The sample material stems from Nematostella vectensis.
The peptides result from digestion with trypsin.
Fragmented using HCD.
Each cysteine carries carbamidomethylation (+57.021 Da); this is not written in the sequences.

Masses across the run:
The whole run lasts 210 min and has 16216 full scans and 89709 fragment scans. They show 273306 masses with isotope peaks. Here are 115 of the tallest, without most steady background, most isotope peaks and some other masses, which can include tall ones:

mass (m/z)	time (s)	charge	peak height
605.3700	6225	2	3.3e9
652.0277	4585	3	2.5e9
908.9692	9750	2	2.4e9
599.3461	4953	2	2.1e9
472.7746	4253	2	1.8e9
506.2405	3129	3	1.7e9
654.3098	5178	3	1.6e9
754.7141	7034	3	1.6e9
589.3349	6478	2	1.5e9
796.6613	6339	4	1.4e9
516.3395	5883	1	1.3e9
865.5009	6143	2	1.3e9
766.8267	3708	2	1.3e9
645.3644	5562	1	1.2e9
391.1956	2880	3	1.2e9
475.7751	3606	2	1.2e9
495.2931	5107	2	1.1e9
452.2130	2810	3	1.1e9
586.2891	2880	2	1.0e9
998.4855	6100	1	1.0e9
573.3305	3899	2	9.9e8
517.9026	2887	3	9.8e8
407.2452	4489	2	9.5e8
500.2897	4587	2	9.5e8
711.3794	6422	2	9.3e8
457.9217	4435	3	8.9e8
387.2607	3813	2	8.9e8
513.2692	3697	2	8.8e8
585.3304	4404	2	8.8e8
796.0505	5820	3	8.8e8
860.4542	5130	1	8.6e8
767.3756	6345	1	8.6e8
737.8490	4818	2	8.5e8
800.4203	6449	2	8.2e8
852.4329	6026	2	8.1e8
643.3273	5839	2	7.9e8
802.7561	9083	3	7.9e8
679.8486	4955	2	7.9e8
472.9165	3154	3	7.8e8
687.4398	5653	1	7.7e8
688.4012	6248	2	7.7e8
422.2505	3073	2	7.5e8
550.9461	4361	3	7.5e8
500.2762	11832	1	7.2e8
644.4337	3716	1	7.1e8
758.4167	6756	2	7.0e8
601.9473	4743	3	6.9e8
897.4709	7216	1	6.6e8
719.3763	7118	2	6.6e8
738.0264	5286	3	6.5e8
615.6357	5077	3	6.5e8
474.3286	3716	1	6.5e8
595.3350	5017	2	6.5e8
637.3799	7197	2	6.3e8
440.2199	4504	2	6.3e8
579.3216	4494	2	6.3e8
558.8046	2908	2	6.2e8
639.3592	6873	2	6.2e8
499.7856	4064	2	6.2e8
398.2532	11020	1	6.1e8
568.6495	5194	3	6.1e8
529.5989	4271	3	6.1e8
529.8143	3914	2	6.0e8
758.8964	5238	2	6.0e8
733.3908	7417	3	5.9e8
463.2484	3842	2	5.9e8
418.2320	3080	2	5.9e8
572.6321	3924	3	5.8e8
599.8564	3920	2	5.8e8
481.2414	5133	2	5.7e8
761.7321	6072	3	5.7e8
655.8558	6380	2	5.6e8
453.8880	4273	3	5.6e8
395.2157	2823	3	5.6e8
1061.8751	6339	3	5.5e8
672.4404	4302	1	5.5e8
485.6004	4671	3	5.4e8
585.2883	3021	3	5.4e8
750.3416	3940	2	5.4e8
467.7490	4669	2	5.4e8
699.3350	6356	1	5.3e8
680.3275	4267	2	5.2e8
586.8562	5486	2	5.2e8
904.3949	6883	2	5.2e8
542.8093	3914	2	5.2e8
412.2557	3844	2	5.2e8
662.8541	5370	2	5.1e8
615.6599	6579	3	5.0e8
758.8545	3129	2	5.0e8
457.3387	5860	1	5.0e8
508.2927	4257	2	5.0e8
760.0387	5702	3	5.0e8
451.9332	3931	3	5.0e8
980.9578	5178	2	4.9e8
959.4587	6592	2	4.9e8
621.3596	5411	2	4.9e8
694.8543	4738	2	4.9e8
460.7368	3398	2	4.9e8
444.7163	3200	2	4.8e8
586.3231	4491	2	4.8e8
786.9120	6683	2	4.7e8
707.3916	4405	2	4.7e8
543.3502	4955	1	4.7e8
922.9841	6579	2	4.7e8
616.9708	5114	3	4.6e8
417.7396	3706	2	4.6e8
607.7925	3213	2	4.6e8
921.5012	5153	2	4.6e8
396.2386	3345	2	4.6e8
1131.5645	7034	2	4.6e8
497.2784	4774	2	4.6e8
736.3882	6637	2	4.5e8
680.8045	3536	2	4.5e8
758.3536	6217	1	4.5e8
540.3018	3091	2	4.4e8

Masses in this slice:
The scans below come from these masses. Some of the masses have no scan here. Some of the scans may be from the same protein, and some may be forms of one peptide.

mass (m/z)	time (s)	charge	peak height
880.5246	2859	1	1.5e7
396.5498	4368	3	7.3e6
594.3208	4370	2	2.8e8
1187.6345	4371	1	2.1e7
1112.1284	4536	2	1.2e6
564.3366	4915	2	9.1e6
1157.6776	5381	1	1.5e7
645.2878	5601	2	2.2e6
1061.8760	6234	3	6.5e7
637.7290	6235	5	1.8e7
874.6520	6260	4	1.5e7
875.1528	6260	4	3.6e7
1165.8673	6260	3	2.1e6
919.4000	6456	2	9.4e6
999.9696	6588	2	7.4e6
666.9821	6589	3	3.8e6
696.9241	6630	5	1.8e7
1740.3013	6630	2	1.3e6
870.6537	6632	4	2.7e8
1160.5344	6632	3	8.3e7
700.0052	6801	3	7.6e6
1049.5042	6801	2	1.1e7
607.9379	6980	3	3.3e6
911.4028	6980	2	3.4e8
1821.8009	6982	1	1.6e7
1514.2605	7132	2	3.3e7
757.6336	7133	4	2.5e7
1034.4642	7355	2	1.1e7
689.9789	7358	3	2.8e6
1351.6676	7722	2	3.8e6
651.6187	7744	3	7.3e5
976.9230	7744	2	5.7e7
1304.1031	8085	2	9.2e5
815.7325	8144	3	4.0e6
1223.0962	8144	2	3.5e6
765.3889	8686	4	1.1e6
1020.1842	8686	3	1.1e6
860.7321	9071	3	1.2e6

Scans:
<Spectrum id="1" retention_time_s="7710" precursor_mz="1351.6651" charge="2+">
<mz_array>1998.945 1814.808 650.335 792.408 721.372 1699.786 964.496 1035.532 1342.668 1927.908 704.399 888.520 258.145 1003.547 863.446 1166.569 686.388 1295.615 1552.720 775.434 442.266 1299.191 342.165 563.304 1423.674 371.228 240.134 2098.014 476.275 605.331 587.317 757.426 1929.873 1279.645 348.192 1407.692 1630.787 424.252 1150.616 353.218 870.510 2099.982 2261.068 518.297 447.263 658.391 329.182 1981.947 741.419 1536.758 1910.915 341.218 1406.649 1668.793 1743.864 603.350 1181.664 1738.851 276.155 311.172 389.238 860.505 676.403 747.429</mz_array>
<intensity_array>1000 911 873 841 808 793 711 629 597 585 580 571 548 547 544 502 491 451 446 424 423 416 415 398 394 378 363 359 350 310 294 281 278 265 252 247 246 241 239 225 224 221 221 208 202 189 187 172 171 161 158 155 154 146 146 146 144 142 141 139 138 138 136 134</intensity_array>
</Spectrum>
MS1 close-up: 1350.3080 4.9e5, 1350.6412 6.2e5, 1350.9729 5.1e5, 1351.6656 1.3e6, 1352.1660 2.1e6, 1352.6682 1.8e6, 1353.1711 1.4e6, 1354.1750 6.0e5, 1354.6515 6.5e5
Putative IDs:
  EKLAYVALDFEQEMATAAASSSLEK (99%)
Protein: Actin (NEMVEDRAFT_v1g169611, A7SEB1)
Marked peaks: y19 1998.945; y17 1814.808; y6 650.335; y8 792.408; y7 721.372; y16 1699.786; y10 964.496; y11 1035.532; precursor-H2O++ 1342.668; y18 1927.908; b6 704.399; b8 888.520; b2 258.145; b9 1003.547; y9 863.446; y12 1166.569; b6-H2O 686.388; y13 1295.615; y15 1552.720; b7 775.434; b4 442.266; y5 563.304; y14 1423.674; b3 371.228; b2-H2O 240.134; y20 2098.014; y4 476.275; b5 605.331; b5-H2O 587.317; b7-H2O 757.426; b11 1279.645; int LAY 348.192; b4-H2O 424.252; b10 1150.616; b3-H2O 353.218; b8-H2O 870.510; y21 2261.068; int LAYV 447.263; b18 1981.947; b13 1536.758; b17 1910.915; y14-NH3 1406.649; b15 1738.851; y2 276.155; y3 389.238; a6 676.403

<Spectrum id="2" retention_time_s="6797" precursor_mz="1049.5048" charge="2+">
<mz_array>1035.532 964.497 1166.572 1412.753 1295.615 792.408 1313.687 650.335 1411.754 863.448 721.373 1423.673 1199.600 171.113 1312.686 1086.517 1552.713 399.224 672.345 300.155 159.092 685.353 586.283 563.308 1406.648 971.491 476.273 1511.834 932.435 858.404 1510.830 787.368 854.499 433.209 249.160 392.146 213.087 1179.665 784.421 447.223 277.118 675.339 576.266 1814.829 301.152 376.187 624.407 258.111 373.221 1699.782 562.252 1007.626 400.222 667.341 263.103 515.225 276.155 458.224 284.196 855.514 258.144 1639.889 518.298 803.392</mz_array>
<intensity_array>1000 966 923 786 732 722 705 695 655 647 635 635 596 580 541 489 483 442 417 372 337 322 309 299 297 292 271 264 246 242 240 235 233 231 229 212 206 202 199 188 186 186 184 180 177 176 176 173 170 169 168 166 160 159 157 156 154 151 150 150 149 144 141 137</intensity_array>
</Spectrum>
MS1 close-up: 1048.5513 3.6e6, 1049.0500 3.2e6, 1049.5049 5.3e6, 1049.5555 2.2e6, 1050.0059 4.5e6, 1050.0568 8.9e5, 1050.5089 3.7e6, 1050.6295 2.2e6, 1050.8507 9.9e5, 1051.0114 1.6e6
Compared with scan 1, this peptide measures about 604.32 Da lighter. The peaks in common include scan 1's y9, y10, y11, y12, y13, y14, y15 and y16. Shifted by that mass: scan 1's b7 to 171.113 (b2 here), b8 to 284.196 (b3 here), b9 to 399.224 (b4 here), b11 to 675.339 (b6 here), b13 to 932.435 (b8 here).
Putative IDs:
  VALDFEQEMATAAASSSLEK (99%)
Protein: Actin (NEMVEDRAFT_v1g169611, A7SEB1)
Marked peaks: y11 1035.532; y10 964.497; y12 1166.572; y13 1295.615; y8 792.408; y6 650.335; y9 863.448; y7 721.373; y14 1423.673; b2 171.113; y15 1552.713; b4 399.224; int ALD 300.155; y5 563.308; y14-NH3 1406.648; y4 476.273; b8 932.435; int DFE 392.146; int ALDF 447.223; int FE 277.118; b6 675.339; int AAAS 301.152; int LDF 376.187; int EQ 258.111; y16 1699.782; int DF 263.103; y2 276.155; b3 284.196; y2-H2O 258.144; b7 803.392

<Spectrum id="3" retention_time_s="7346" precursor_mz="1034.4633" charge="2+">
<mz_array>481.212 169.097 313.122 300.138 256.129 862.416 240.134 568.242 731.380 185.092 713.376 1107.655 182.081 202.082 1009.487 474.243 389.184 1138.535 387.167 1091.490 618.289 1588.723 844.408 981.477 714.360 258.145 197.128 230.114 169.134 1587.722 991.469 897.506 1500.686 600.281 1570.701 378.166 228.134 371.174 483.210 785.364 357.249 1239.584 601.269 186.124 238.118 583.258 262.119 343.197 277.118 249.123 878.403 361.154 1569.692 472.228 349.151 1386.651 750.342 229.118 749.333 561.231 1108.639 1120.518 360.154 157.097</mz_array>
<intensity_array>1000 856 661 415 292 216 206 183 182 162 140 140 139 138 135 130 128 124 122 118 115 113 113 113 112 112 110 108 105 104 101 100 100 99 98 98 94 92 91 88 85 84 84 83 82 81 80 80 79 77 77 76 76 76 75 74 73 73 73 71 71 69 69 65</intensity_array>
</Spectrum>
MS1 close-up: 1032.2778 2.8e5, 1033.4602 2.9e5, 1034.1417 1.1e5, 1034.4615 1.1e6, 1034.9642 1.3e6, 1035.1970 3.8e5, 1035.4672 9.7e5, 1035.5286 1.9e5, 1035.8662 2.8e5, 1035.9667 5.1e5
Putative IDs:
  EKMTQIMFETFNSPAMY (99%)
Protein: Actin (NEMVEDRAFT_v1g169611, A7SEB1)
Marked peaks: y4 481.212; int PA 169.097; y2 313.122; int PAM 300.138; int SPA 256.129; b7 862.416; b2-H2O 240.134; y5 568.242; b6 731.380; int SP 185.092; b6-H2O 713.376; y1 182.081; int NS 202.082; b8 1009.487; b3 389.184; b9 1138.535; int SPAM 387.167; b5 618.289; b13 iso1 1588.723; b7-H2O 844.408; b6-NH3 714.360; b2 258.145; int TQ 230.114; b13 1587.722; b8-H2O 991.469; b12 1500.686; b5-H2O 600.281; b13-NH3 1570.701; int FET 378.166; b3-H2O 371.174; b13-H2O++ 785.364; b10 1239.584; b5-NH3 601.269; int SPA-H2O 238.118; int FN 262.119; int TQI 343.197; int FE 277.118; int TF 249.123; b15++ 878.403; int MTQ 361.154; b13-H2O 1569.692; b4-H2O 472.228; int FNS 349.151; b11 1386.651; b9-H2O 1120.518; int FET-H2O 360.154; int SP-CO 157.097

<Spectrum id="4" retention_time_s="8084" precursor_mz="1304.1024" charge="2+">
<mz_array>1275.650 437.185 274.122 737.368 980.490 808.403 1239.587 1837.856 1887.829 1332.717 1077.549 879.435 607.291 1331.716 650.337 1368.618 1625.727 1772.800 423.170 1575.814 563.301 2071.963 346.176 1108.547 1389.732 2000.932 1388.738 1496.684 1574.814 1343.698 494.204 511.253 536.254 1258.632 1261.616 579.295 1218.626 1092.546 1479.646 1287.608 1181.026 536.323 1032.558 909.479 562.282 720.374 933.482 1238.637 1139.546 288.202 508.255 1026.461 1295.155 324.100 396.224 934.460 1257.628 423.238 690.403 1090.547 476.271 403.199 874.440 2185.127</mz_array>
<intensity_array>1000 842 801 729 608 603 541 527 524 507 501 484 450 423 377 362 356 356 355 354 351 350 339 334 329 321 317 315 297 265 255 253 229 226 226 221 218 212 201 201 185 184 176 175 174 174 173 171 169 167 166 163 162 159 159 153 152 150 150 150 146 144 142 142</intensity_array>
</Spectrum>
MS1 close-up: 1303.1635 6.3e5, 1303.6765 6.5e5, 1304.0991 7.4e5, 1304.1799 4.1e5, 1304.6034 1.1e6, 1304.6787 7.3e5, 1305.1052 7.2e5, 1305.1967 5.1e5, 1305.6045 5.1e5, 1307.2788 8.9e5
Putative IDs:
  LCYVALDFEQEMQTAASSSSIEK (50%)
  LCYVALDFEQEMQTAASSSSLEK (50%)
Mass alone cannot separate the I and L versions.
Protein: a variant or close relative of Actin (NEMVEDRAFT_v1g169611, A7SEB1)
Marked peaks for the leading candidate: b3 437.185; b2 274.122; y7 737.368; y10 980.490; y8 808.403; y17 1887.829; y9 879.435; b5 607.291; y6 650.337; b11 1368.618; y15 1625.727; y16 1772.800; int CYV 423.170; y5 563.301; y19 2071.963; y11 1108.547; y14 1496.684; int CYVA 494.204; b4 536.254; a5 579.295; b6 720.374; a4 508.255; int CY 324.100; y11-H2O 1090.547; y4 476.271

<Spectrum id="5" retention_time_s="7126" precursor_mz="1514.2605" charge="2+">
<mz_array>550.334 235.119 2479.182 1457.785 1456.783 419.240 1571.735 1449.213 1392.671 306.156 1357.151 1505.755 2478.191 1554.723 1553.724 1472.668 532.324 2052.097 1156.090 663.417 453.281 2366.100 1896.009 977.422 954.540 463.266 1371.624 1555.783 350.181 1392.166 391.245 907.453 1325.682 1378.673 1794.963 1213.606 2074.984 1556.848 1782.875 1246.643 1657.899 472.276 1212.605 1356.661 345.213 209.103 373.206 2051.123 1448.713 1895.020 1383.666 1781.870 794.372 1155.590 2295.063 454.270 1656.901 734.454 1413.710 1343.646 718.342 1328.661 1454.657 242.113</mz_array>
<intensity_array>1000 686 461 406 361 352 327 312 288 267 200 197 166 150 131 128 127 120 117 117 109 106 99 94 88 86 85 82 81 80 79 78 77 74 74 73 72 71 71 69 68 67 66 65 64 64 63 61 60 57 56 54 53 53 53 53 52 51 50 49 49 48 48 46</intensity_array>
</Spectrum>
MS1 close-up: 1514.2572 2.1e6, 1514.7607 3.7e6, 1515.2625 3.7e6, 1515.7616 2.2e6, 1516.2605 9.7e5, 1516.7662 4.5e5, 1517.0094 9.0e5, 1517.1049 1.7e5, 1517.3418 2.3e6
Putative IDs:
  TTGIVMDSGDGVTHTVPIYEGYALPHAIL (50%)
  TTGIVMDSGDGVTHTVPIYEGYALPHAII (50%)
Mass alone cannot separate the I and L versions.
Protein: Actin (NEMVEDRAFT_v1g169611, A7SEB1)
Marked peaks for the leading candidate: y5 550.334; int PH 235.119; b24 iso1 2479.182; y13 iso1 1457.785; y13 1456.783; int ALPH 419.240; b16 1571.735; int PHA 306.156; b26++ iso1 1357.151; precursor-NH3++ 1505.755; b24 2478.191; b16-H2O iso1 1554.723; b16-H2O 1553.724; b15 1472.668; y22++ iso1 1156.090; y6 663.417; y4 453.281; y17 iso1 1896.009; b10 977.422; y9 954.540; b14 1371.624; b27++ 1392.166; b18 iso1 1782.875; y11 1246.643; y15 iso1 1657.899; b5 472.276; b26++ 1356.661; a4 345.213; int HA 209.103; b4 373.206; b28++ 1448.713; y17 1895.020; b18 1781.870; y22++ 1155.590; b5-H2O 454.270; y15 1656.901; y7 734.454; b7 718.342; b15-H2O 1454.657; b3-H2O 242.113

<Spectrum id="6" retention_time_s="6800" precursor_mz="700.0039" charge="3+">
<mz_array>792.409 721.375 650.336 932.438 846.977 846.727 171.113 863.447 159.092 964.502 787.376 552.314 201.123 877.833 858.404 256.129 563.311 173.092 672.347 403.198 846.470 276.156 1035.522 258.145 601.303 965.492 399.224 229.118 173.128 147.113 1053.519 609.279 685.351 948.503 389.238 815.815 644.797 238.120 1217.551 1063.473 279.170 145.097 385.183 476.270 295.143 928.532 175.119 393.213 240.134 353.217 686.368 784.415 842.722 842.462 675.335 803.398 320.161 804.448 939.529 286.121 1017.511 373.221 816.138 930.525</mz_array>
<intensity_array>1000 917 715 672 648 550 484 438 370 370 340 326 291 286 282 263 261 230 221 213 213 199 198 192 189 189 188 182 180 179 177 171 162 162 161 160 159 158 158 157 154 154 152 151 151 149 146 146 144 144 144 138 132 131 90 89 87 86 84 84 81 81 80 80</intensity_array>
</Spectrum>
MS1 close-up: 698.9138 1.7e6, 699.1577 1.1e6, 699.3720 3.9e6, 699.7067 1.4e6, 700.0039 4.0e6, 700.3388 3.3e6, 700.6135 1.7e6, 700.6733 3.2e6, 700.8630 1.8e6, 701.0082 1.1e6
Same neutral mass as scan 2, at another charge and at about the same time. Shared peaks include scan 2's y2, y4, y6, y7, y8, y9, y10 and y11.
Putative IDs:
  VALDFEQEMATAAASSSLEK (99%)
Protein: Actin (NEMVEDRAFT_v1g169611, A7SEB1)
Marked peaks: y8 792.409; y7 721.375; y6 650.336; b8 932.438; b2 171.113; y9 863.447; y10 964.502; int SL 201.123; int AT 173.092; y2 276.156; y11 1035.522; y2-H2O 258.145; b4 399.224; int LD 229.118; int SL-CO 173.128; y1 147.113; y3 389.238; b11-H2O 1217.551; b9 1063.473; int AT-CO 145.097; y4 476.270; b6 675.335; b7 803.398; y11-H2O 1017.511

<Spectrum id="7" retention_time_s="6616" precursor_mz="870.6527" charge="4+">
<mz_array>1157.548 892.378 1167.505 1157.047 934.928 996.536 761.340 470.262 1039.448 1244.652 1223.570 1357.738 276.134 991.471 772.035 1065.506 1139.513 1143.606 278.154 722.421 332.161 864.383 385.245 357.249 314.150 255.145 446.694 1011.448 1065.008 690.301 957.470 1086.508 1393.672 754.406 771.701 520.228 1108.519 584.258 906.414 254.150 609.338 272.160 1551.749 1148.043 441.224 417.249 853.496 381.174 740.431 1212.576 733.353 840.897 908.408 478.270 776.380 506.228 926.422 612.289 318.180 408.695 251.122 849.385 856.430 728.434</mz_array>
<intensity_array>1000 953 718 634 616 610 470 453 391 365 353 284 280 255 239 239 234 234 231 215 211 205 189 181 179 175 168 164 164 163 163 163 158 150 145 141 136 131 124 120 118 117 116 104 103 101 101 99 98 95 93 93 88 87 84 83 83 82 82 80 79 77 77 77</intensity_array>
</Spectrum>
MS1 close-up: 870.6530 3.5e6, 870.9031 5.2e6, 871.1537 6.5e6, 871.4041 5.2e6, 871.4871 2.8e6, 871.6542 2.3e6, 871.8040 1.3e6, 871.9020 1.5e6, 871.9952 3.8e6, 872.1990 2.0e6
Putative IDs:
  FRCPEAMFQPSFLGMESAGIHETTYNSIMK (99%)
Protein: Actin (NEMVEDRAFT_v1g169611, A7SEB1)
Marked peaks: y21++ iso1 1157.548; b7 892.378; b9 1167.505; y21++ 1157.047; y17++ 934.928; b6 761.340; b8 1039.448; y10 1223.570; int FQ 276.134; y18++ 991.471; y21+++ iso1 772.035; y19++ iso1 1065.506; a9 1139.513; y2 278.154; int PSF 332.161; a7 864.383; int PSF-H2O 314.150; b7++ 446.694; a8 1011.448; y19++ 1065.008; b5 690.301; y8 957.470; y9 1086.508; y12 1393.672; y21+++ 771.701; b8++ 520.228; y20++ 1108.519; b9++ 584.258; y16++ 906.414; y14 1551.749; y21-H2O++ 1148.043; b6++ 381.174; y15++ 840.897; y4 478.270; y14++ 776.380; y17-NH3++ 926.422; y10++ 612.289; int FLG 318.180; y7 856.430

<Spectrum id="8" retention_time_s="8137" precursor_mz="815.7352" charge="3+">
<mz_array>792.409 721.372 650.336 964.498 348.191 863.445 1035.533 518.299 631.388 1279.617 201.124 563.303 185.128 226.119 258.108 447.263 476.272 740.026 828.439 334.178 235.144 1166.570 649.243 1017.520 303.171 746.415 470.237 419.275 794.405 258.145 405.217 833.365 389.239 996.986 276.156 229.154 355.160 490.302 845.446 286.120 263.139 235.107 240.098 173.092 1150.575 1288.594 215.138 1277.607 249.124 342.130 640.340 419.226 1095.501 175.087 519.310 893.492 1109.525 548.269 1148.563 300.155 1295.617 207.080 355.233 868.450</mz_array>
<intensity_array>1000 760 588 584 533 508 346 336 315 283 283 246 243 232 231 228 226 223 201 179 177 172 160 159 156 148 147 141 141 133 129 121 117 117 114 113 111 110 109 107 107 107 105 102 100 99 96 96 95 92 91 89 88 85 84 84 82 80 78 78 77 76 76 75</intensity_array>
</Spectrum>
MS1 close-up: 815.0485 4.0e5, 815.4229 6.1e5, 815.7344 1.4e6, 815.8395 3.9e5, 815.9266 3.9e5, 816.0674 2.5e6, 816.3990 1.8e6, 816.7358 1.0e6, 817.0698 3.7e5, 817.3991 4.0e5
Compared with scan 1, the neutral mass is about 257.13 Da lighter. Shared peaks include that scan's y6, y7, y8, y9, y10, y11, y12 and y13. Moved by the same mass: that scan's b4 to 185.128 (b2 here), b5 to 348.191 (b3 here), b6 to 447.263 (b4 here), b7 to 518.299 (b5 here), b8 to 631.388 (b6 here).
Putative IDs:
  LAYVALDFEQEMATAAASSSLEK (99%)
Protein: Actin (NEMVEDRAFT_v1g169611, A7SEB1)
Marked peaks: y8 792.409; y7 721.372; y6 650.336; y10 964.498; b3 348.191; y9 863.445; y11 1035.533; b5 518.299; b6 631.388; b11 1279.617; int SL 201.124; y5 563.303; b2 185.128; int EQ 258.108; b4 447.263; y4 476.272; int AYV 334.178; int YV-CO 235.144; y12 1166.570; y11-H2O 1017.520; b7 746.415; y2-H2O 258.145; int AYVA 405.217; y3 389.239; y2 276.156; a5 490.302; y9-H2O 845.446; int YV 263.139; int AY 235.107; int EQ-H2O 240.098; int AT 173.092; b10 1150.575; y13-H2O 1277.607; b8 893.492; y12-H2O 1148.563; int ALD 300.155; y13 1295.617

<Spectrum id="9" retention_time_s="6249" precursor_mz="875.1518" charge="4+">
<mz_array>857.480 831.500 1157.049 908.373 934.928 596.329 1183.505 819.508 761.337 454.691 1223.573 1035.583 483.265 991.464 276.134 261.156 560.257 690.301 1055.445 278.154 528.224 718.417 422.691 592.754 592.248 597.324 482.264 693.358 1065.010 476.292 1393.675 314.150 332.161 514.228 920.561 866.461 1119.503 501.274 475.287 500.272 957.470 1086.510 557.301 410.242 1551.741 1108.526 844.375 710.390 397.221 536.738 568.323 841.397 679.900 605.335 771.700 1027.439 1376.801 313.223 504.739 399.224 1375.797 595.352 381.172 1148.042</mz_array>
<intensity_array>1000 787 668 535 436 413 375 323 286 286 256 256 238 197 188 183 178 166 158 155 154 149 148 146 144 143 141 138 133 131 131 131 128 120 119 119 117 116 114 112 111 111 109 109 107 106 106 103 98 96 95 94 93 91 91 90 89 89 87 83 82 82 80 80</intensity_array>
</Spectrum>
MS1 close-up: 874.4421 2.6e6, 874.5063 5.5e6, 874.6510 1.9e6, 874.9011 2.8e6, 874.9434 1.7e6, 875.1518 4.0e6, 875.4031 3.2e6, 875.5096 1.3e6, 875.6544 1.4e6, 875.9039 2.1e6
Putative IDs:
  FRCPEAM[+15.9949]FQPSFLGMESAGIHETTYNSIMK as its M+2 isotope (98%)
Protein: Actin (NEMVEDRAFT_v1g169611, A7SEB1)
Marked peaks: y21++ 1157.049; b7 908.373; y17++ 934.928; b9 1183.505; b6 761.337; b7++ 454.691; y10 1223.573; y18++ 991.464; b5 690.301; b8 1055.445; y2 278.154; b8++ 528.224; b9++ iso1 592.754; b9++ 592.248; y19++ 1065.010; y12 1393.675; int PSF-H2O 314.150; int PSF 332.161; b9-CH4SO 1119.503; y8 957.470; y9 1086.510; y14 1551.741; y20++ 1108.526; b7-CH4SO 844.375; y21+++ 771.700; b6++ 381.172; y21-H2O++ 1148.042

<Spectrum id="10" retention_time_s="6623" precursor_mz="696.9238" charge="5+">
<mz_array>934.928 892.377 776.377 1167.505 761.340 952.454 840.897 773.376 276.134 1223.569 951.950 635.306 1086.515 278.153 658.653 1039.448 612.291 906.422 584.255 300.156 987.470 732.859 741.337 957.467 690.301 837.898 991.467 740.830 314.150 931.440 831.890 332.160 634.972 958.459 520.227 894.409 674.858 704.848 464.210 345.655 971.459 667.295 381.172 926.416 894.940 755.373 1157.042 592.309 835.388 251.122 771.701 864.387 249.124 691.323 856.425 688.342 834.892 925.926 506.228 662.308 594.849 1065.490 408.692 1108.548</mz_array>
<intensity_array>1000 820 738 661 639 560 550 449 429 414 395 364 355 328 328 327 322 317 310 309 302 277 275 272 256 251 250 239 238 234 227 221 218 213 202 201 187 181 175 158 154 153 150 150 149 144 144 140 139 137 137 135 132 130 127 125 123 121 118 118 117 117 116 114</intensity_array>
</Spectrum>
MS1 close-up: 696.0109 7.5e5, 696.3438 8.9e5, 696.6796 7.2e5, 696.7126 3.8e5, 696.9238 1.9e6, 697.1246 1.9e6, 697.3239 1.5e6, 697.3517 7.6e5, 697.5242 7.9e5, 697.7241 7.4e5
Putative IDs:
  FRCPEAMFQPSFLGMESAGIHETTYNSIMK as its M+1 isotope (99%)
Protein: Actin (NEMVEDRAFT_v1g169611, A7SEB1)
Marked peaks: y17++ 934.928; b7 892.377; y14++ 776.377; b9 1167.505; b6 761.340; y15++ 840.897; int FQ 276.134; y10 1223.569; y9 1086.515; y2 278.153; b8 1039.448; y10++ 612.291; y16++ 906.422; b9++ 584.255; y13++ 732.859; b12-H2O++ iso1 741.337; y8 957.467; b5 690.301; y18++ 991.467; b12-H2O++ 740.830; int PSF-H2O 314.150; y15-H2O++ 831.890; int PSF 332.160; b8++ 520.227; b3 464.210; b5++ 345.655; b11-H2O++ 667.295; b6++ 381.172; y17-NH3++ 926.416; y6 755.373; y21++ 1157.042; y5 592.309; b14++ iso1 835.388; y21+++ 771.701; a7 864.387; y7 856.425; y12-H2O++ 688.342; b14++ 834.892; y17-H2O++ 925.926; a5 662.308

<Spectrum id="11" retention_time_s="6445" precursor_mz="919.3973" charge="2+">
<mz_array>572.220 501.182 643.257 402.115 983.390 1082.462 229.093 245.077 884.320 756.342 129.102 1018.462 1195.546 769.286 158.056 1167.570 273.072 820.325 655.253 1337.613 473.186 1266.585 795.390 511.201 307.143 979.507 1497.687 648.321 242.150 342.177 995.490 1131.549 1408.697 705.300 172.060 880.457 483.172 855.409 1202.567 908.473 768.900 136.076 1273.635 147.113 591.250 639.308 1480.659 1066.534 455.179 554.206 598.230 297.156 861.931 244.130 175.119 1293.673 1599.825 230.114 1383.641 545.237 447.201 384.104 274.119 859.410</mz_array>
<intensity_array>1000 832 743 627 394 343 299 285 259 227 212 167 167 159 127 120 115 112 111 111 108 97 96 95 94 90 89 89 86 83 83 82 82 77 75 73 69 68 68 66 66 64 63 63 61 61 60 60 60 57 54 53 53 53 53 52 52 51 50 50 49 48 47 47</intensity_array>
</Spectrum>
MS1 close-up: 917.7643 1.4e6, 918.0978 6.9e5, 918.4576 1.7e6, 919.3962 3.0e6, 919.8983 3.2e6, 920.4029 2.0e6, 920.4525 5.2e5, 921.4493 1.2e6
Putative IDs:
  [+42.0106]-EDDVAALVVDNGSGM[+15.9949]CK (99%)
Protein: Actin (NEMVEDRAFT_v1g169611, A7SEB1)
Marked peaks: b5 572.220; b4 501.182; b6 643.257; b3 402.115; y9 983.390; y10 1082.462; y8 884.320; b7 756.342; y1-H2O 129.102; y10-CH4SO 1018.462; y11 1195.546; y8-CH4SO 820.325; y6 655.253; y13 1337.613; a4 473.186; y12 1266.585; y4 511.201; y2 307.143; int VAA 242.150; y11-CH4SO 1131.549; y7-CH4SO 705.300; b1 172.060; b4-H2O 483.172; b8 855.409; y1 147.113; b5-H2O 554.206; y5 598.230; y4-CH4SO 447.201; b3-H2O 384.104

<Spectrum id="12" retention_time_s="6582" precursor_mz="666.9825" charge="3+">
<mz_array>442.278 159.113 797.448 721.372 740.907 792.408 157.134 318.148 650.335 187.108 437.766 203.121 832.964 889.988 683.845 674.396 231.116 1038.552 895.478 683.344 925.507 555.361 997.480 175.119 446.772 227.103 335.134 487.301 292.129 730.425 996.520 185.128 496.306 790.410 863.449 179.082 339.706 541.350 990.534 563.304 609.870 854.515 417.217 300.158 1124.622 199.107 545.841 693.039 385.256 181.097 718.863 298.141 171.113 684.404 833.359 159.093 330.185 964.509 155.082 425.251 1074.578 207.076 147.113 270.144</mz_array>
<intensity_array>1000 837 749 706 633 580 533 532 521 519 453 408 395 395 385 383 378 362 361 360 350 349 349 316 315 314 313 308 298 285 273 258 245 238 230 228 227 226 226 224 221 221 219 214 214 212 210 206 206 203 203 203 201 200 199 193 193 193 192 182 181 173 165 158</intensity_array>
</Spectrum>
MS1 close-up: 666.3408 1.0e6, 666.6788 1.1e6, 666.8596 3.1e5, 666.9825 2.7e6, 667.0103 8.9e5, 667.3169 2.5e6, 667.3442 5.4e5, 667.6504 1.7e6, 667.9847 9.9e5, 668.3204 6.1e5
Relative to scan 6, this peptide measures about 99.06 Da lighter. Shared peaks include scan 6's y1, y6, y7, y8 and y9. Moved by the same mass: that scan's b4 to 300.158 (b3 here), b8 to 833.359 (b7 here).
Putative IDs:
  ALDFEQEMATAAASSSLEK (99%)
Protein: Actin (NEMVEDRAFT_v1g169611, A7SEB1)
Marked peaks: y7 721.372; y8 792.408; a2 157.134; y6 650.335; b2 185.128; y9 863.449; y5 563.304; b3 300.158; b7 833.359; y1 147.113

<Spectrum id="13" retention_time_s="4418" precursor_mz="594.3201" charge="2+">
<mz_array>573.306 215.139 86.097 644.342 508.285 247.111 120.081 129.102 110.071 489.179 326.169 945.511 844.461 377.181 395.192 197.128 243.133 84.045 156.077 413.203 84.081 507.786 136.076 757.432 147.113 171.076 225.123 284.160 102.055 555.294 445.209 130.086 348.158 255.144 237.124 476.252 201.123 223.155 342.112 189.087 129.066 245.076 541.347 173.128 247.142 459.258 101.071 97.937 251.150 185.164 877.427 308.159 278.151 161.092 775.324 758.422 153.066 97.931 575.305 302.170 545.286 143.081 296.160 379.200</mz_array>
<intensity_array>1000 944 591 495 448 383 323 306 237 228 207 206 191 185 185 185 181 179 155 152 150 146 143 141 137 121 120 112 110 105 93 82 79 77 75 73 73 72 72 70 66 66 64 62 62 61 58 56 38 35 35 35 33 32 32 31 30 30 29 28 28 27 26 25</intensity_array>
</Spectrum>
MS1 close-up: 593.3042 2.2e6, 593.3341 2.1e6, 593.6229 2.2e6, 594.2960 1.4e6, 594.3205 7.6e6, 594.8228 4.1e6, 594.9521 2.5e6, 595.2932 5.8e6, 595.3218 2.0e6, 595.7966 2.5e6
Putative IDs:
  EITSLAPPTMK (99%)
Protein: a variant or close relative of Actin (NEMVEDRAFT_v1g169611, A7SEB1)
Marked peaks: y5 573.306; a2 215.139; immonium L/I 86.097; y6 644.342; y1-H2O 129.102; b3-H2O 326.169; y9 945.511; y8 844.461; b2 243.133; immonium E-H2O 84.045; b4-H2O 413.203; immonium K-NH3 84.081; y7 757.432; y1 147.113; int TS-H2O 171.076; b2-H2O 225.123; int ITS-H2O 284.160; a1 102.055; y5-H2O 555.294; y1-NH3 130.086; y4 476.252; int SL 201.123; int TS 189.087; int SL-CO 173.128; y2 278.151; int TS-CO 161.092; int ITS 302.170; int PPT 296.160; y3 379.200

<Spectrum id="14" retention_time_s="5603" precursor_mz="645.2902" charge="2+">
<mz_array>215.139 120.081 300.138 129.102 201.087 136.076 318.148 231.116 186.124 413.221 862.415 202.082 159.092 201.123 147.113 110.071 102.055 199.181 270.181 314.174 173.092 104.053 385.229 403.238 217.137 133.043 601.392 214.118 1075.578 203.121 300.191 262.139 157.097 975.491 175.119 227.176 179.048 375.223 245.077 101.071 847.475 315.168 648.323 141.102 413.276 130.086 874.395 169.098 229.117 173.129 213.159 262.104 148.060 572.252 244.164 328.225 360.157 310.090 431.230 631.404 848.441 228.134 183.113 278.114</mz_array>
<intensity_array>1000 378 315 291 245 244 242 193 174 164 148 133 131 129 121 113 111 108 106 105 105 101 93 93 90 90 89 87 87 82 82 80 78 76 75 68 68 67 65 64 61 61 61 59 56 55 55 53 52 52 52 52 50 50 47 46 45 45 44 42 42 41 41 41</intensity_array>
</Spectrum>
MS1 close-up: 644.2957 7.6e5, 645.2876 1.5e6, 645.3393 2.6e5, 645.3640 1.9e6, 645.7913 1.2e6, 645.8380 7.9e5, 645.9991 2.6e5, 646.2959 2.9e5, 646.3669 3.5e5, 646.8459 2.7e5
Putative IDs: none found

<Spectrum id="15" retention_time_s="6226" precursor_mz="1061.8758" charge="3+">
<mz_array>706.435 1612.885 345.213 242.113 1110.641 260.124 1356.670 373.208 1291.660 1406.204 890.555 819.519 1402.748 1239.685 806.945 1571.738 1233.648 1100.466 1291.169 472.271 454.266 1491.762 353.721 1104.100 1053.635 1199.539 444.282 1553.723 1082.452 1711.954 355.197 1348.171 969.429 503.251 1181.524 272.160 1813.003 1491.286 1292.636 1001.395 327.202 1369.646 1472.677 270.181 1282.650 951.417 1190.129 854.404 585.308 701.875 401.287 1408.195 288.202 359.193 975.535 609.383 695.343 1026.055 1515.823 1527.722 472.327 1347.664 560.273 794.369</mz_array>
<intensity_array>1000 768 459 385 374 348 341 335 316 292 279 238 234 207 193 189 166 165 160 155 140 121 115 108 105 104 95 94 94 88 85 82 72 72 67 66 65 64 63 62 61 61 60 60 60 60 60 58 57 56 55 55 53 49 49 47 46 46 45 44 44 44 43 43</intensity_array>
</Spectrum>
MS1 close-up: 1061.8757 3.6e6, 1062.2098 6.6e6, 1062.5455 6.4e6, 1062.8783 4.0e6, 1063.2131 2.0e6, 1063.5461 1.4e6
Putative IDs:
  TTGIVMDSGDGVTHTVPIYEGYALPHAILR (50%)
  TTGIVMDSGDGVTHTVPIYEGYALPHAIIR (50%)
Mass alone cannot separate the I and L versions.
Protein: Actin (NEMVEDRAFT_v1g169611, A7SEB1)
Marked peaks for the leading candidate: y6 706.435; y14 1612.885; a4 345.213; b3-H2O 242.113; y10 1110.641; b3 260.124; b4 373.208; y26++ 1406.204; y8 890.555; y7 819.519; y12 1402.748; y11 1239.685; y14++ 806.945; b16 1571.738; y23++ 1233.648; b5 472.271; b5-H2O 454.266; y6++ 353.721; y20++ 1104.100; a5 444.282; b16-H2O 1553.723; y15 1711.954; b4-H2O 355.197; y25-NH3++ 1348.171; int PIYE 503.251; int TGI 272.160; y16 1813.003; b15 1472.677; int GIV 270.181; y24-NH3++ 1282.650; y22++ 1190.129; b6-H2O 585.308; y12++ 701.875; y3 401.287; y2 288.202; y17++ 975.535; y5 609.383; y18++ 1026.055; y13 1515.823; y4 472.327; int PIYEG 560.273

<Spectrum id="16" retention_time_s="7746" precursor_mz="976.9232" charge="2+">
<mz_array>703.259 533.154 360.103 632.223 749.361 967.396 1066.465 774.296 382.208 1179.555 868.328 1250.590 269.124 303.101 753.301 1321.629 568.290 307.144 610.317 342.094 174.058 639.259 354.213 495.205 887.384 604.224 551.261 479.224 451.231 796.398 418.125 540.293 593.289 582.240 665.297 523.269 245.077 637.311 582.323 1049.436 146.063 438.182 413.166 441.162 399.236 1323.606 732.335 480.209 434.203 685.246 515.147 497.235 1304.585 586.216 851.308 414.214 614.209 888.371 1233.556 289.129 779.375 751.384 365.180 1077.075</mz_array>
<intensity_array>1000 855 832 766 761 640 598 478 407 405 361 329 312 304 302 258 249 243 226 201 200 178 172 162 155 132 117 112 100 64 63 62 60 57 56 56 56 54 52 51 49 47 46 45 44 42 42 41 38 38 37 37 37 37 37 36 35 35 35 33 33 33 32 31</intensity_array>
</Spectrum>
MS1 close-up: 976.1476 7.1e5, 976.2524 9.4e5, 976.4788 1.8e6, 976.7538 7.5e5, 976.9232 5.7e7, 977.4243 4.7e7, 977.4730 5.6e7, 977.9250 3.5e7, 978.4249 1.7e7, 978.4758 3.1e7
Putative IDs:
  [+42.0106]-MEDDVAALVVDNGSGMCK (99%)
Protein: Actin (NEMVEDRAFT_v1g169611, A7SEB1)
Marked peaks: b6 703.259; b4 533.154; int EDD 360.103; b5 632.223; y9 967.396; y10 1066.465; b7 774.296; y11 1179.555; y8 868.328; y12 1250.590; b2 303.101; y7 753.301; y13 1321.629; y2 307.144; int EDD-H2O 342.094; b1 174.058; y6 639.259; y4 495.205; b8 887.384; a5 604.224; b3 418.125; y5 582.240; int ED 245.077; y10-NH3 1049.436; a1 146.063; y3 438.182; b6-H2O 685.246; b4-H2O 515.147; y13-NH3 1304.585; y8-NH3 851.308; b5-H2O 614.209; y12-NH3 1233.556

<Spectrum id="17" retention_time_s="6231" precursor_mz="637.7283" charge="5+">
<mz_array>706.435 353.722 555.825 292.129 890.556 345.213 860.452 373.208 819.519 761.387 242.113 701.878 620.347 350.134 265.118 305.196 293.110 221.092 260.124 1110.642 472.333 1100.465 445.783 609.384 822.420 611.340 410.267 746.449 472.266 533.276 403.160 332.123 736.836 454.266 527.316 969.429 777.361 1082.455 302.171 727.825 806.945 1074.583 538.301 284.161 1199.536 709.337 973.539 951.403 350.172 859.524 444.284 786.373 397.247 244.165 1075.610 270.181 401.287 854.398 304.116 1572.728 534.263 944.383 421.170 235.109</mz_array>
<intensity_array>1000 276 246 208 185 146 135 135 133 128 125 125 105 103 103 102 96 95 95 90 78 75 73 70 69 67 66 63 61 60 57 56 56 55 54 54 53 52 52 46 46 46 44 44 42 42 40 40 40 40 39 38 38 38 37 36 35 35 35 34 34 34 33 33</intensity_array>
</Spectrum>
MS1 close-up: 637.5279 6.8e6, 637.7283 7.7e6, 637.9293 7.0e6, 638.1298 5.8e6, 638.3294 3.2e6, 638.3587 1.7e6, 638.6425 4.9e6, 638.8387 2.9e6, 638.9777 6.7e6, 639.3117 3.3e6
Putative IDs:
  TTGIVMDSGDGVTHTVPIYEGYALPHAILR as its M+1 isotope (85%)
Protein: Actin (NEMVEDRAFT_v1g169611, A7SEB1)
Marked peaks: y6 706.435; y6++ 353.722; y10++ 555.825; int GYA 292.129; y8 890.556; y6-NH3++ 345.213; b4 373.208; y7 819.519; b3-H2O 242.113; y12++ 701.878; y11++ 620.347; int YEG 350.134; y5++ 305.196; int GY 221.092; b3 260.124; y10 1110.642; y8++ 445.783; y5 609.384; y11-H2O++ 611.340; y7++ 410.267; int YEG-H2O 332.123; b15++ 736.836; b5-H2O 454.266; y9++ 527.316; b16-H2O++ 777.361; y14++ 806.945; y14+++ 538.301; b16++ 786.373; int GIV 270.181; y3 401.287; int EGYA 421.170; int YA 235.109

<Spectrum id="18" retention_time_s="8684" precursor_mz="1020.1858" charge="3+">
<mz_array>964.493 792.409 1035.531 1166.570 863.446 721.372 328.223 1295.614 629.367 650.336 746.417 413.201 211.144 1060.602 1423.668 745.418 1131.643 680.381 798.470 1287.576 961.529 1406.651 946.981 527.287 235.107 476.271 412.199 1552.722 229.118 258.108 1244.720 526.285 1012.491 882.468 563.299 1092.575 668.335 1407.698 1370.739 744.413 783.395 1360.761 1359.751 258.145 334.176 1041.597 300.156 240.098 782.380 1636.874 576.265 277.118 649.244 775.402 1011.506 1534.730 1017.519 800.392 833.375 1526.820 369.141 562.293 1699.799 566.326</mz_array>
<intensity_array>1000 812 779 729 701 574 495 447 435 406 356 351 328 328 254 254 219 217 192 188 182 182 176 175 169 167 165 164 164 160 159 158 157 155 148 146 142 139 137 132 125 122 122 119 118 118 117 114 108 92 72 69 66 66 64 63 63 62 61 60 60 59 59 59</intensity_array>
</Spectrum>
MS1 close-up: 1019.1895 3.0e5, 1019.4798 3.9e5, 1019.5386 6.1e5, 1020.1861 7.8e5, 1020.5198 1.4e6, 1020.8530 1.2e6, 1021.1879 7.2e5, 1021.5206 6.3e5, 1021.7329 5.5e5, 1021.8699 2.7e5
Relative to scan 1, this peptide measures about 356.22 Da heavier. Shared peaks include scan 1's y9, y10, y11, y12, y13, y14, y15 and y16. Moved by the same mass: scan 1's b4 to 798.470 (b7 here), b6 to 1060.602 (b9 here), b7 to 1131.643 (b10 here), b8 to 1244.720 (b11 here), b9 to 1359.751 (b12 here).
Putative IDs:
  DIKEKLAYVALDFEQEMATAAASSSLEK (99%)
Protein: Actin (NEMVEDRAFT_v1g169611, A7SEB1)
Marked peaks: y10 964.493; y8 792.409; y11 1035.531; y12 1166.570; y9 863.446; y7 721.372; y13 1295.614; y6 650.336; b9 1060.602; y14 1423.668; b10 1131.643; b12++ 680.381; b7 798.470; b8 961.529; y14-NH3 1406.651; b16++ 946.981; int AY 235.107; y4 476.271; y15 1552.722; b2 229.118; int EQ 258.108; b11 1244.720; b15++ 882.468; y5 563.299; b12 iso1 1360.761; b12 1359.751; y2-H2O 258.145; int AYV 334.176; int ALD 300.156; int EQ-H2O 240.098; int FE 277.118; y11-H2O 1017.519; y16 1699.799; b10++ 566.326

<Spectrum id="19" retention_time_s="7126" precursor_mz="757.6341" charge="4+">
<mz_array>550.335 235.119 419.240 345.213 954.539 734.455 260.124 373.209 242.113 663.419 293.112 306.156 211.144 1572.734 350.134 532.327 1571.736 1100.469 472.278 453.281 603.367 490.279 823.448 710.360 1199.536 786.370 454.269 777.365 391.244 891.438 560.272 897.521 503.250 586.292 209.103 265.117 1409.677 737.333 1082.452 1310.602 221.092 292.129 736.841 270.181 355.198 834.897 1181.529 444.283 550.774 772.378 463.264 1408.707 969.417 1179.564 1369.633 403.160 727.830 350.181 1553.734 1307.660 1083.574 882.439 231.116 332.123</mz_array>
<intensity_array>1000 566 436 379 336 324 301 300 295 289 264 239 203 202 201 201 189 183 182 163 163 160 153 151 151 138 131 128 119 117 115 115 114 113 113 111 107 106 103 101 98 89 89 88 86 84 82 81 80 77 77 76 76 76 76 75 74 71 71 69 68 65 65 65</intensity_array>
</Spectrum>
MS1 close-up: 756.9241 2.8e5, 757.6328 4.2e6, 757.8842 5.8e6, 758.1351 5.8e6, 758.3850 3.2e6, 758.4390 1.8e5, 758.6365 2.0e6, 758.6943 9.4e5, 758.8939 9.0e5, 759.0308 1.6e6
Putative IDs:
  TTGIVMDSGDGVTHTVPIYEGYALPHAIL (50%)
  TTGIVMDSGDGVTHTVPIYEGYALPHAII (50%)
Mass alone cannot separate the I and L versions.
Protein: Actin (NEMVEDRAFT_v1g169611, A7SEB1)
Marked peaks for the leading candidate: y5 550.335; int PH 235.119; int ALPH 419.240; a4 345.213; y9 954.539; y7 734.455; b3 260.124; b4 373.209; b3-H2O 242.113; y6 663.419; int YE 293.112; int PHA 306.156; int PI 211.144; b16 iso1 1572.734; int YEG 350.134; b16 1571.736; b5 472.278; y4 453.281; b16++ 786.370; b5-H2O 454.269; b16-H2O++ 777.365; b18++ 891.438; int PIYEG 560.272; y8 897.521; int PIYE 503.250; int HA 209.103; int YE-CO 265.117; int GY 221.092; int GYA 292.129; b15++ 736.841; int GIV 270.181; b4-H2O 355.198; b17++ 834.897; a5 444.283; b15-H2O++ 727.830; b16-H2O 1553.734; y10 1083.574; b18-H2O++ 882.439; int VM 231.116; int YEG-H2O 332.123

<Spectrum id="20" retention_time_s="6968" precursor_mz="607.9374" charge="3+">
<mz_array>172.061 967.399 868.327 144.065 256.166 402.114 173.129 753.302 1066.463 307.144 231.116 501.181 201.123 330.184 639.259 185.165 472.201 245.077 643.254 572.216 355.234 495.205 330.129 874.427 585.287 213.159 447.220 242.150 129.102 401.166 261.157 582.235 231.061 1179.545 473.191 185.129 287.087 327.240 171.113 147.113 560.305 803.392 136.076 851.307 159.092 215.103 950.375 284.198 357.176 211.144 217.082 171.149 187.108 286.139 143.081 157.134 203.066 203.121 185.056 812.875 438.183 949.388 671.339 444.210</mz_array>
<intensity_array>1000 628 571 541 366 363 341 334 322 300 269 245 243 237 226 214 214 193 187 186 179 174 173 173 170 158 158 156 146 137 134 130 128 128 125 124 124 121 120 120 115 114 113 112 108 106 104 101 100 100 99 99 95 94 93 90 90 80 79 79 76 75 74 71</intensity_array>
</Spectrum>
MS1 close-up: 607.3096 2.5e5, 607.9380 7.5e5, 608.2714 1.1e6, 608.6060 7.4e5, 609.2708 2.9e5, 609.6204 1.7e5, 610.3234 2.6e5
Against scan 11, the neutral mass is about 15.99 Da lighter. Shared peaks include scan 11's b1, b3, b4, b5, b6, y1 and y2. Shifted by that mass: scan 11's y4 to 495.205, y5 to 582.235, y6 to 639.259, y8 to 868.327, y9 to 967.399.
Putative IDs:
  [+42.0106]-EDDVAALVVDNGSGMCK (99%)
Protein: Actin (NEMVEDRAFT_v1g169611, A7SEB1)
Marked peaks: b1 172.061; y9 967.399; y8 868.327; a1 144.065; int AAL 256.166; b3 402.114; y7 753.302; y10 1066.463; y2 307.144; b4 501.181; y6 639.259; int LV-CO 185.165; b6 643.254; b5 572.216; int VAAL 355.234; y4 495.205; int DDV 330.129; int LV 213.159; int VAA 242.150; y1-H2O 129.102; int DDVA 401.166; y5 582.235; int DD 231.061; y11 1179.545; a4 473.191; int AL 185.129; b2 287.087; int VA 171.113; y1 147.113; y8-NH3 851.307; int DV 215.103; y9-NH3 950.375; int ALV 284.198; int DVAA 357.176; int DV-CO 187.108; int DVA 286.139; int AA 143.081; int AL-CO 157.134; int DD-CO 203.066; y3 438.183; y9-H2O 949.388

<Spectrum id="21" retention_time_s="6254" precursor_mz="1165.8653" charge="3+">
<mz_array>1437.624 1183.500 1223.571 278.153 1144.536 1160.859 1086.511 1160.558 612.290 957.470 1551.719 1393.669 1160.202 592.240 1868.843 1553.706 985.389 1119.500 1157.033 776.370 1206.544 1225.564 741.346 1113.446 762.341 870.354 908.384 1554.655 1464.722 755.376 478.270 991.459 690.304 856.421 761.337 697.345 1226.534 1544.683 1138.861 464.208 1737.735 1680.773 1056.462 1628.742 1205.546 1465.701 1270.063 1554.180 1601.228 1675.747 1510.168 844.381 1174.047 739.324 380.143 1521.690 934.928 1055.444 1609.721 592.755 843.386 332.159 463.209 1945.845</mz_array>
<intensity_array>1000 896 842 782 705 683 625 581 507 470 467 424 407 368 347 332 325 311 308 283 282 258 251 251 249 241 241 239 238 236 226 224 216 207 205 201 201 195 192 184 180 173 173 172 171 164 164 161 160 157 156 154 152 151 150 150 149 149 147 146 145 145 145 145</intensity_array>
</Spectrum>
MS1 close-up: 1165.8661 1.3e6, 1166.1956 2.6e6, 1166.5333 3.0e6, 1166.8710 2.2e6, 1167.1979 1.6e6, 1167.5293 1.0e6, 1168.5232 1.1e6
Relative to scan 7, this peptide measures about 15.99 Da heavier. Recurring here: that scan's y9, y10, y10++, y12, y14++, y17++, y18++ and y21++. Shifted by that mass: scan 7's b7 to 908.384, b8 to 1055.444, b9 to 1183.500.
Putative IDs:
  FRCPEAM[+15.9949]FQPSFLGMESAGIHETTYNSIMK (99%)
Protein: Actin (NEMVEDRAFT_v1g169611, A7SEB1)
Marked peaks: b9 1183.500; y10 1223.571; y2 278.153; precursor-CH4SO+++ 1144.536; y9 1086.511; y10++ 612.290; y8 957.470; y12 1393.669; precursor-NH3+++ 1160.202; int PEAM[+15.9949]F 592.240; y17 1868.843; b9-CH4SO 1119.500; y21++ 1157.033; y14++ 776.370; y10-NH3 1206.544; b7 908.384; y13 1464.722; y6 755.376; y4 478.270; y18++ 991.459; b5 690.304; y7 856.421; b6 761.337; y12++ 697.345; b27-NH3++ 1544.683; b3 464.208; y15 1680.773; b21++ 1205.546; b22++ 1270.063; b28-NH3++ 1601.228; b7-CH4SO 844.381; y17++ 934.928; b8 1055.444; b28++ 1609.721; int PSF 332.159

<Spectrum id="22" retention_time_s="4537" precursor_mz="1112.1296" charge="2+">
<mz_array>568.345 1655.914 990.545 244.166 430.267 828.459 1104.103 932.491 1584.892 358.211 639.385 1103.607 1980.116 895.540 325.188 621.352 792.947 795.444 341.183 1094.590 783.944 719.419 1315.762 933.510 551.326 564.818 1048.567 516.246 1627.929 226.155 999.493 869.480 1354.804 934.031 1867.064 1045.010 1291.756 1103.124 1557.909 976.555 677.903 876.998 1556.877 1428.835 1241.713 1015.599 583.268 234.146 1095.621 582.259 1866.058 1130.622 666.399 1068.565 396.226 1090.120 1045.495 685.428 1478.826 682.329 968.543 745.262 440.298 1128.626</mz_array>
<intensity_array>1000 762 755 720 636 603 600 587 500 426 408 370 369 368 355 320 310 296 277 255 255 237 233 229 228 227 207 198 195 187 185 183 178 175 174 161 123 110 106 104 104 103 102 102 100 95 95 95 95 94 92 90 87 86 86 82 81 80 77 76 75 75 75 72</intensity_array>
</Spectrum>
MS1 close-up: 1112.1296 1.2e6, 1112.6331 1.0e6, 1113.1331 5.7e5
Putative IDs:
  LRVAPEEHPVLLTEAPLNPK (99%)
Protein: Actin (NEMVEDRAFT_v1g169611, A7SEB1)
Marked peaks: y5 568.345; b15 1655.914; b18++ 990.545; y2 244.166; b15++ 828.459; precursor-NH3++ iso1 1104.103; b8 932.491; b14 1584.892; y3 358.211; y6 639.385; precursor-NH3++ 1103.607; b18 1980.116; int PLN 325.188; b11++ 621.352; b14++ 792.947; b7 795.444; y3-NH3 341.183; b14-H2O++ 783.944; b13-H2O++ 719.419; b17++ 933.510; y5-NH3 551.326; b10++ 564.818; a15 1627.929; y2-H2O 226.155; y8 869.480; b12 1354.804; b17 iso1 1867.064; y12 1291.756; precursor-H2O++ 1103.124; b12++ 677.903; b16++ 876.998; y13 1428.835; b11 1241.713; y10 1095.621; b17 1866.058; b6 666.399; int APLN 396.226; y18-H2O++ 968.543; b4 440.298; b10 1128.626

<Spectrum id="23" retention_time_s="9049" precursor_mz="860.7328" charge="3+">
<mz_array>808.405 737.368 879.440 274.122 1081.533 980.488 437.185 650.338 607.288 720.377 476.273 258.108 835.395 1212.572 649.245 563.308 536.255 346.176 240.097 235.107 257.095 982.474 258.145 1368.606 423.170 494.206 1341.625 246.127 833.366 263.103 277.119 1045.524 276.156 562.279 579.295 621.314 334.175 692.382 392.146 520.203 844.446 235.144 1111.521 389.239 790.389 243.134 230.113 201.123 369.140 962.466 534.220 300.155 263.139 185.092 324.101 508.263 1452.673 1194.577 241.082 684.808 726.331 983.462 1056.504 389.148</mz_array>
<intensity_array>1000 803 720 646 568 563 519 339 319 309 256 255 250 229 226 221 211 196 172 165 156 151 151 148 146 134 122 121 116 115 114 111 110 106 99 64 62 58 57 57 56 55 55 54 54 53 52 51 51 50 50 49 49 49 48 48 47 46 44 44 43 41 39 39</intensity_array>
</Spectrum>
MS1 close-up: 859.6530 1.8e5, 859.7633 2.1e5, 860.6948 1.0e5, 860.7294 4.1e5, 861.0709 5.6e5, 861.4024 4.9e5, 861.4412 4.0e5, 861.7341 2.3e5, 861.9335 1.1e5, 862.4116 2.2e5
Putative IDs:
  LCYVALDFEQEMTTAASSSSLEK (99%)
Protein: a variant or close relative of Actin (NEMVEDRAFT_v1g169611, A7SEB1)
Marked peaks: y8 808.405; y7 737.368; y9 879.440; b2 274.122; y11 1081.533; y10 980.488; b3 437.185; y6 650.338; b5 607.288; b6 720.377; y4 476.273; int EQ 258.108; b7 835.395; y12 1212.572; y5 563.308; b4 536.255; int EQ-H2O 240.097; int DF-CO 235.107; b8 982.474; y2-H2O 258.145; b11 1368.606; int CYV 423.170; int CYVA 494.206; y13 1341.625; a2 246.127; int DF 263.103; int FE 277.119; y2 276.156; a5 579.295; int YVA 334.175; a6 692.382; int DFE 392.146; int DFEQ 520.203; int YV-CO 235.144; b9 1111.521; y3 389.239; y8-H2O 790.389; int LE 243.134; int AAS 230.113; int SL 201.123; y10-H2O 962.466; int FEQE 534.220; int ALD 300.155; int YV 263.139; int CY 324.101; y14-NH3 1452.673; y12-H2O 1194.577; y14-H2O++ 726.331; int QEM 389.148

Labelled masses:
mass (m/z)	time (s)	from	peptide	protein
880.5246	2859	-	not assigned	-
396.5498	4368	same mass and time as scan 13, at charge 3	EITSLAPPTMK	a variant or close relative of Actin (A7SEB1)
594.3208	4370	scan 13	EITSLAPPTMK	a variant or close relative of Actin (A7SEB1)
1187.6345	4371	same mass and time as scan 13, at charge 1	EITSLAPPTMK	a variant or close relative of Actin (A7SEB1)
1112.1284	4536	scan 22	LRVAPEEHPVLLTEAPLNPK	Actin (A7SEB1)
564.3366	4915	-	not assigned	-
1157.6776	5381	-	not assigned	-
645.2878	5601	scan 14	not assigned	-
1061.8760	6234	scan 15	TTGIVMDSGDGVTHTVPIYEGYALPHAILR (I or L uncertain)	Actin (A7SEB1)
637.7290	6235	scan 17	TTGIVMDSGDGVTHTVPIYEGYALPHAILR as its M+1 isotope	Actin (A7SEB1)
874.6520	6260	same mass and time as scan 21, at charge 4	FRCPEAM[+15.9949]FQPSFLGMESAGIHETTYNSIMK	Actin (A7SEB1)
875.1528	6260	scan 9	FRCPEAM[+15.9949]FQPSFLGMESAGIHETTYNSIMK as its M+2 isotope	Actin (A7SEB1)
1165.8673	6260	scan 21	FRCPEAM[+15.9949]FQPSFLGMESAGIHETTYNSIMK	Actin (A7SEB1)
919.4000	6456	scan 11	[+42.0106]-EDDVAALVVDNGSGM[+15.9949]CK	Actin (A7SEB1)
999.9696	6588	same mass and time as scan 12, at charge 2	ALDFEQEMATAAASSSLEK	Actin (A7SEB1)
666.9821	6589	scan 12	ALDFEQEMATAAASSSLEK	Actin (A7SEB1)
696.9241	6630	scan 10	FRCPEAMFQPSFLGMESAGIHETTYNSIMK as its M+1 isotope	Actin (A7SEB1)
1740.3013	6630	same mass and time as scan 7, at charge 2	FRCPEAMFQPSFLGMESAGIHETTYNSIMK	Actin (A7SEB1)
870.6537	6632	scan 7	FRCPEAMFQPSFLGMESAGIHETTYNSIMK	Actin (A7SEB1)
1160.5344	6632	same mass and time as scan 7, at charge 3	FRCPEAMFQPSFLGMESAGIHETTYNSIMK	Actin (A7SEB1)
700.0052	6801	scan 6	VALDFEQEMATAAASSSLEK	Actin (A7SEB1)
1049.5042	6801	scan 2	VALDFEQEMATAAASSSLEK	Actin (A7SEB1)
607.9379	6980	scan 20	[+42.0106]-EDDVAALVVDNGSGMCK	Actin (A7SEB1)
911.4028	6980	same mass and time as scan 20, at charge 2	[+42.0106]-EDDVAALVVDNGSGMCK	Actin (A7SEB1)
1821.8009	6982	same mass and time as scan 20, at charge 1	[+42.0106]-EDDVAALVVDNGSGMCK	Actin (A7SEB1)
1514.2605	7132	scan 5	TTGIVMDSGDGVTHTVPIYEGYALPHAIL (I or L uncertain)	Actin (A7SEB1)
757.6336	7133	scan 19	TTGIVMDSGDGVTHTVPIYEGYALPHAIL (I or L uncertain)	Actin (A7SEB1)
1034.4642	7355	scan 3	EKMTQIMFETFNSPAMY	Actin (A7SEB1)
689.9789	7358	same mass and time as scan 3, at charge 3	EKMTQIMFETFNSPAMY	Actin (A7SEB1)
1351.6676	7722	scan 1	EKLAYVALDFEQEMATAAASSSLEK	Actin (A7SEB1)
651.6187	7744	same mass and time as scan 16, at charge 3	[+42.0106]-MEDDVAALVVDNGSGMCK	Actin (A7SEB1)
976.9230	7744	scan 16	[+42.0106]-MEDDVAALVVDNGSGMCK	Actin (A7SEB1)
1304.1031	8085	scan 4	LCYVALDFEQEMQTAASSSSIEK (I or L uncertain)	a variant or close relative of Actin (A7SEB1)
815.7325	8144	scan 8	LAYVALDFEQEMATAAASSSLEK	Actin (A7SEB1)
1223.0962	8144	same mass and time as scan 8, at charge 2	LAYVALDFEQEMATAAASSSLEK	Actin (A7SEB1)
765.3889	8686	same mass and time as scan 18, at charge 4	DIKEKLAYVALDFEQEMATAAASSSLEK	Actin (A7SEB1)
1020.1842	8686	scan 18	DIKEKLAYVALDFEQEMATAAASSSLEK	Actin (A7SEB1)
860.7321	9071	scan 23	LCYVALDFEQEMTTAASSSSLEK	a variant or close relative of Actin (A7SEB1)

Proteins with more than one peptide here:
- Scans 1, 2, 3, 4, 5, 6, 7, 8, 9, 10, 11, 12, 13, 15, 16, 17, 18, 19, 20, 21, 22 and 23: 15 peptides of Actin (NEMVEDRAFT_v1g169611, A7SEB1) or of its close relatives.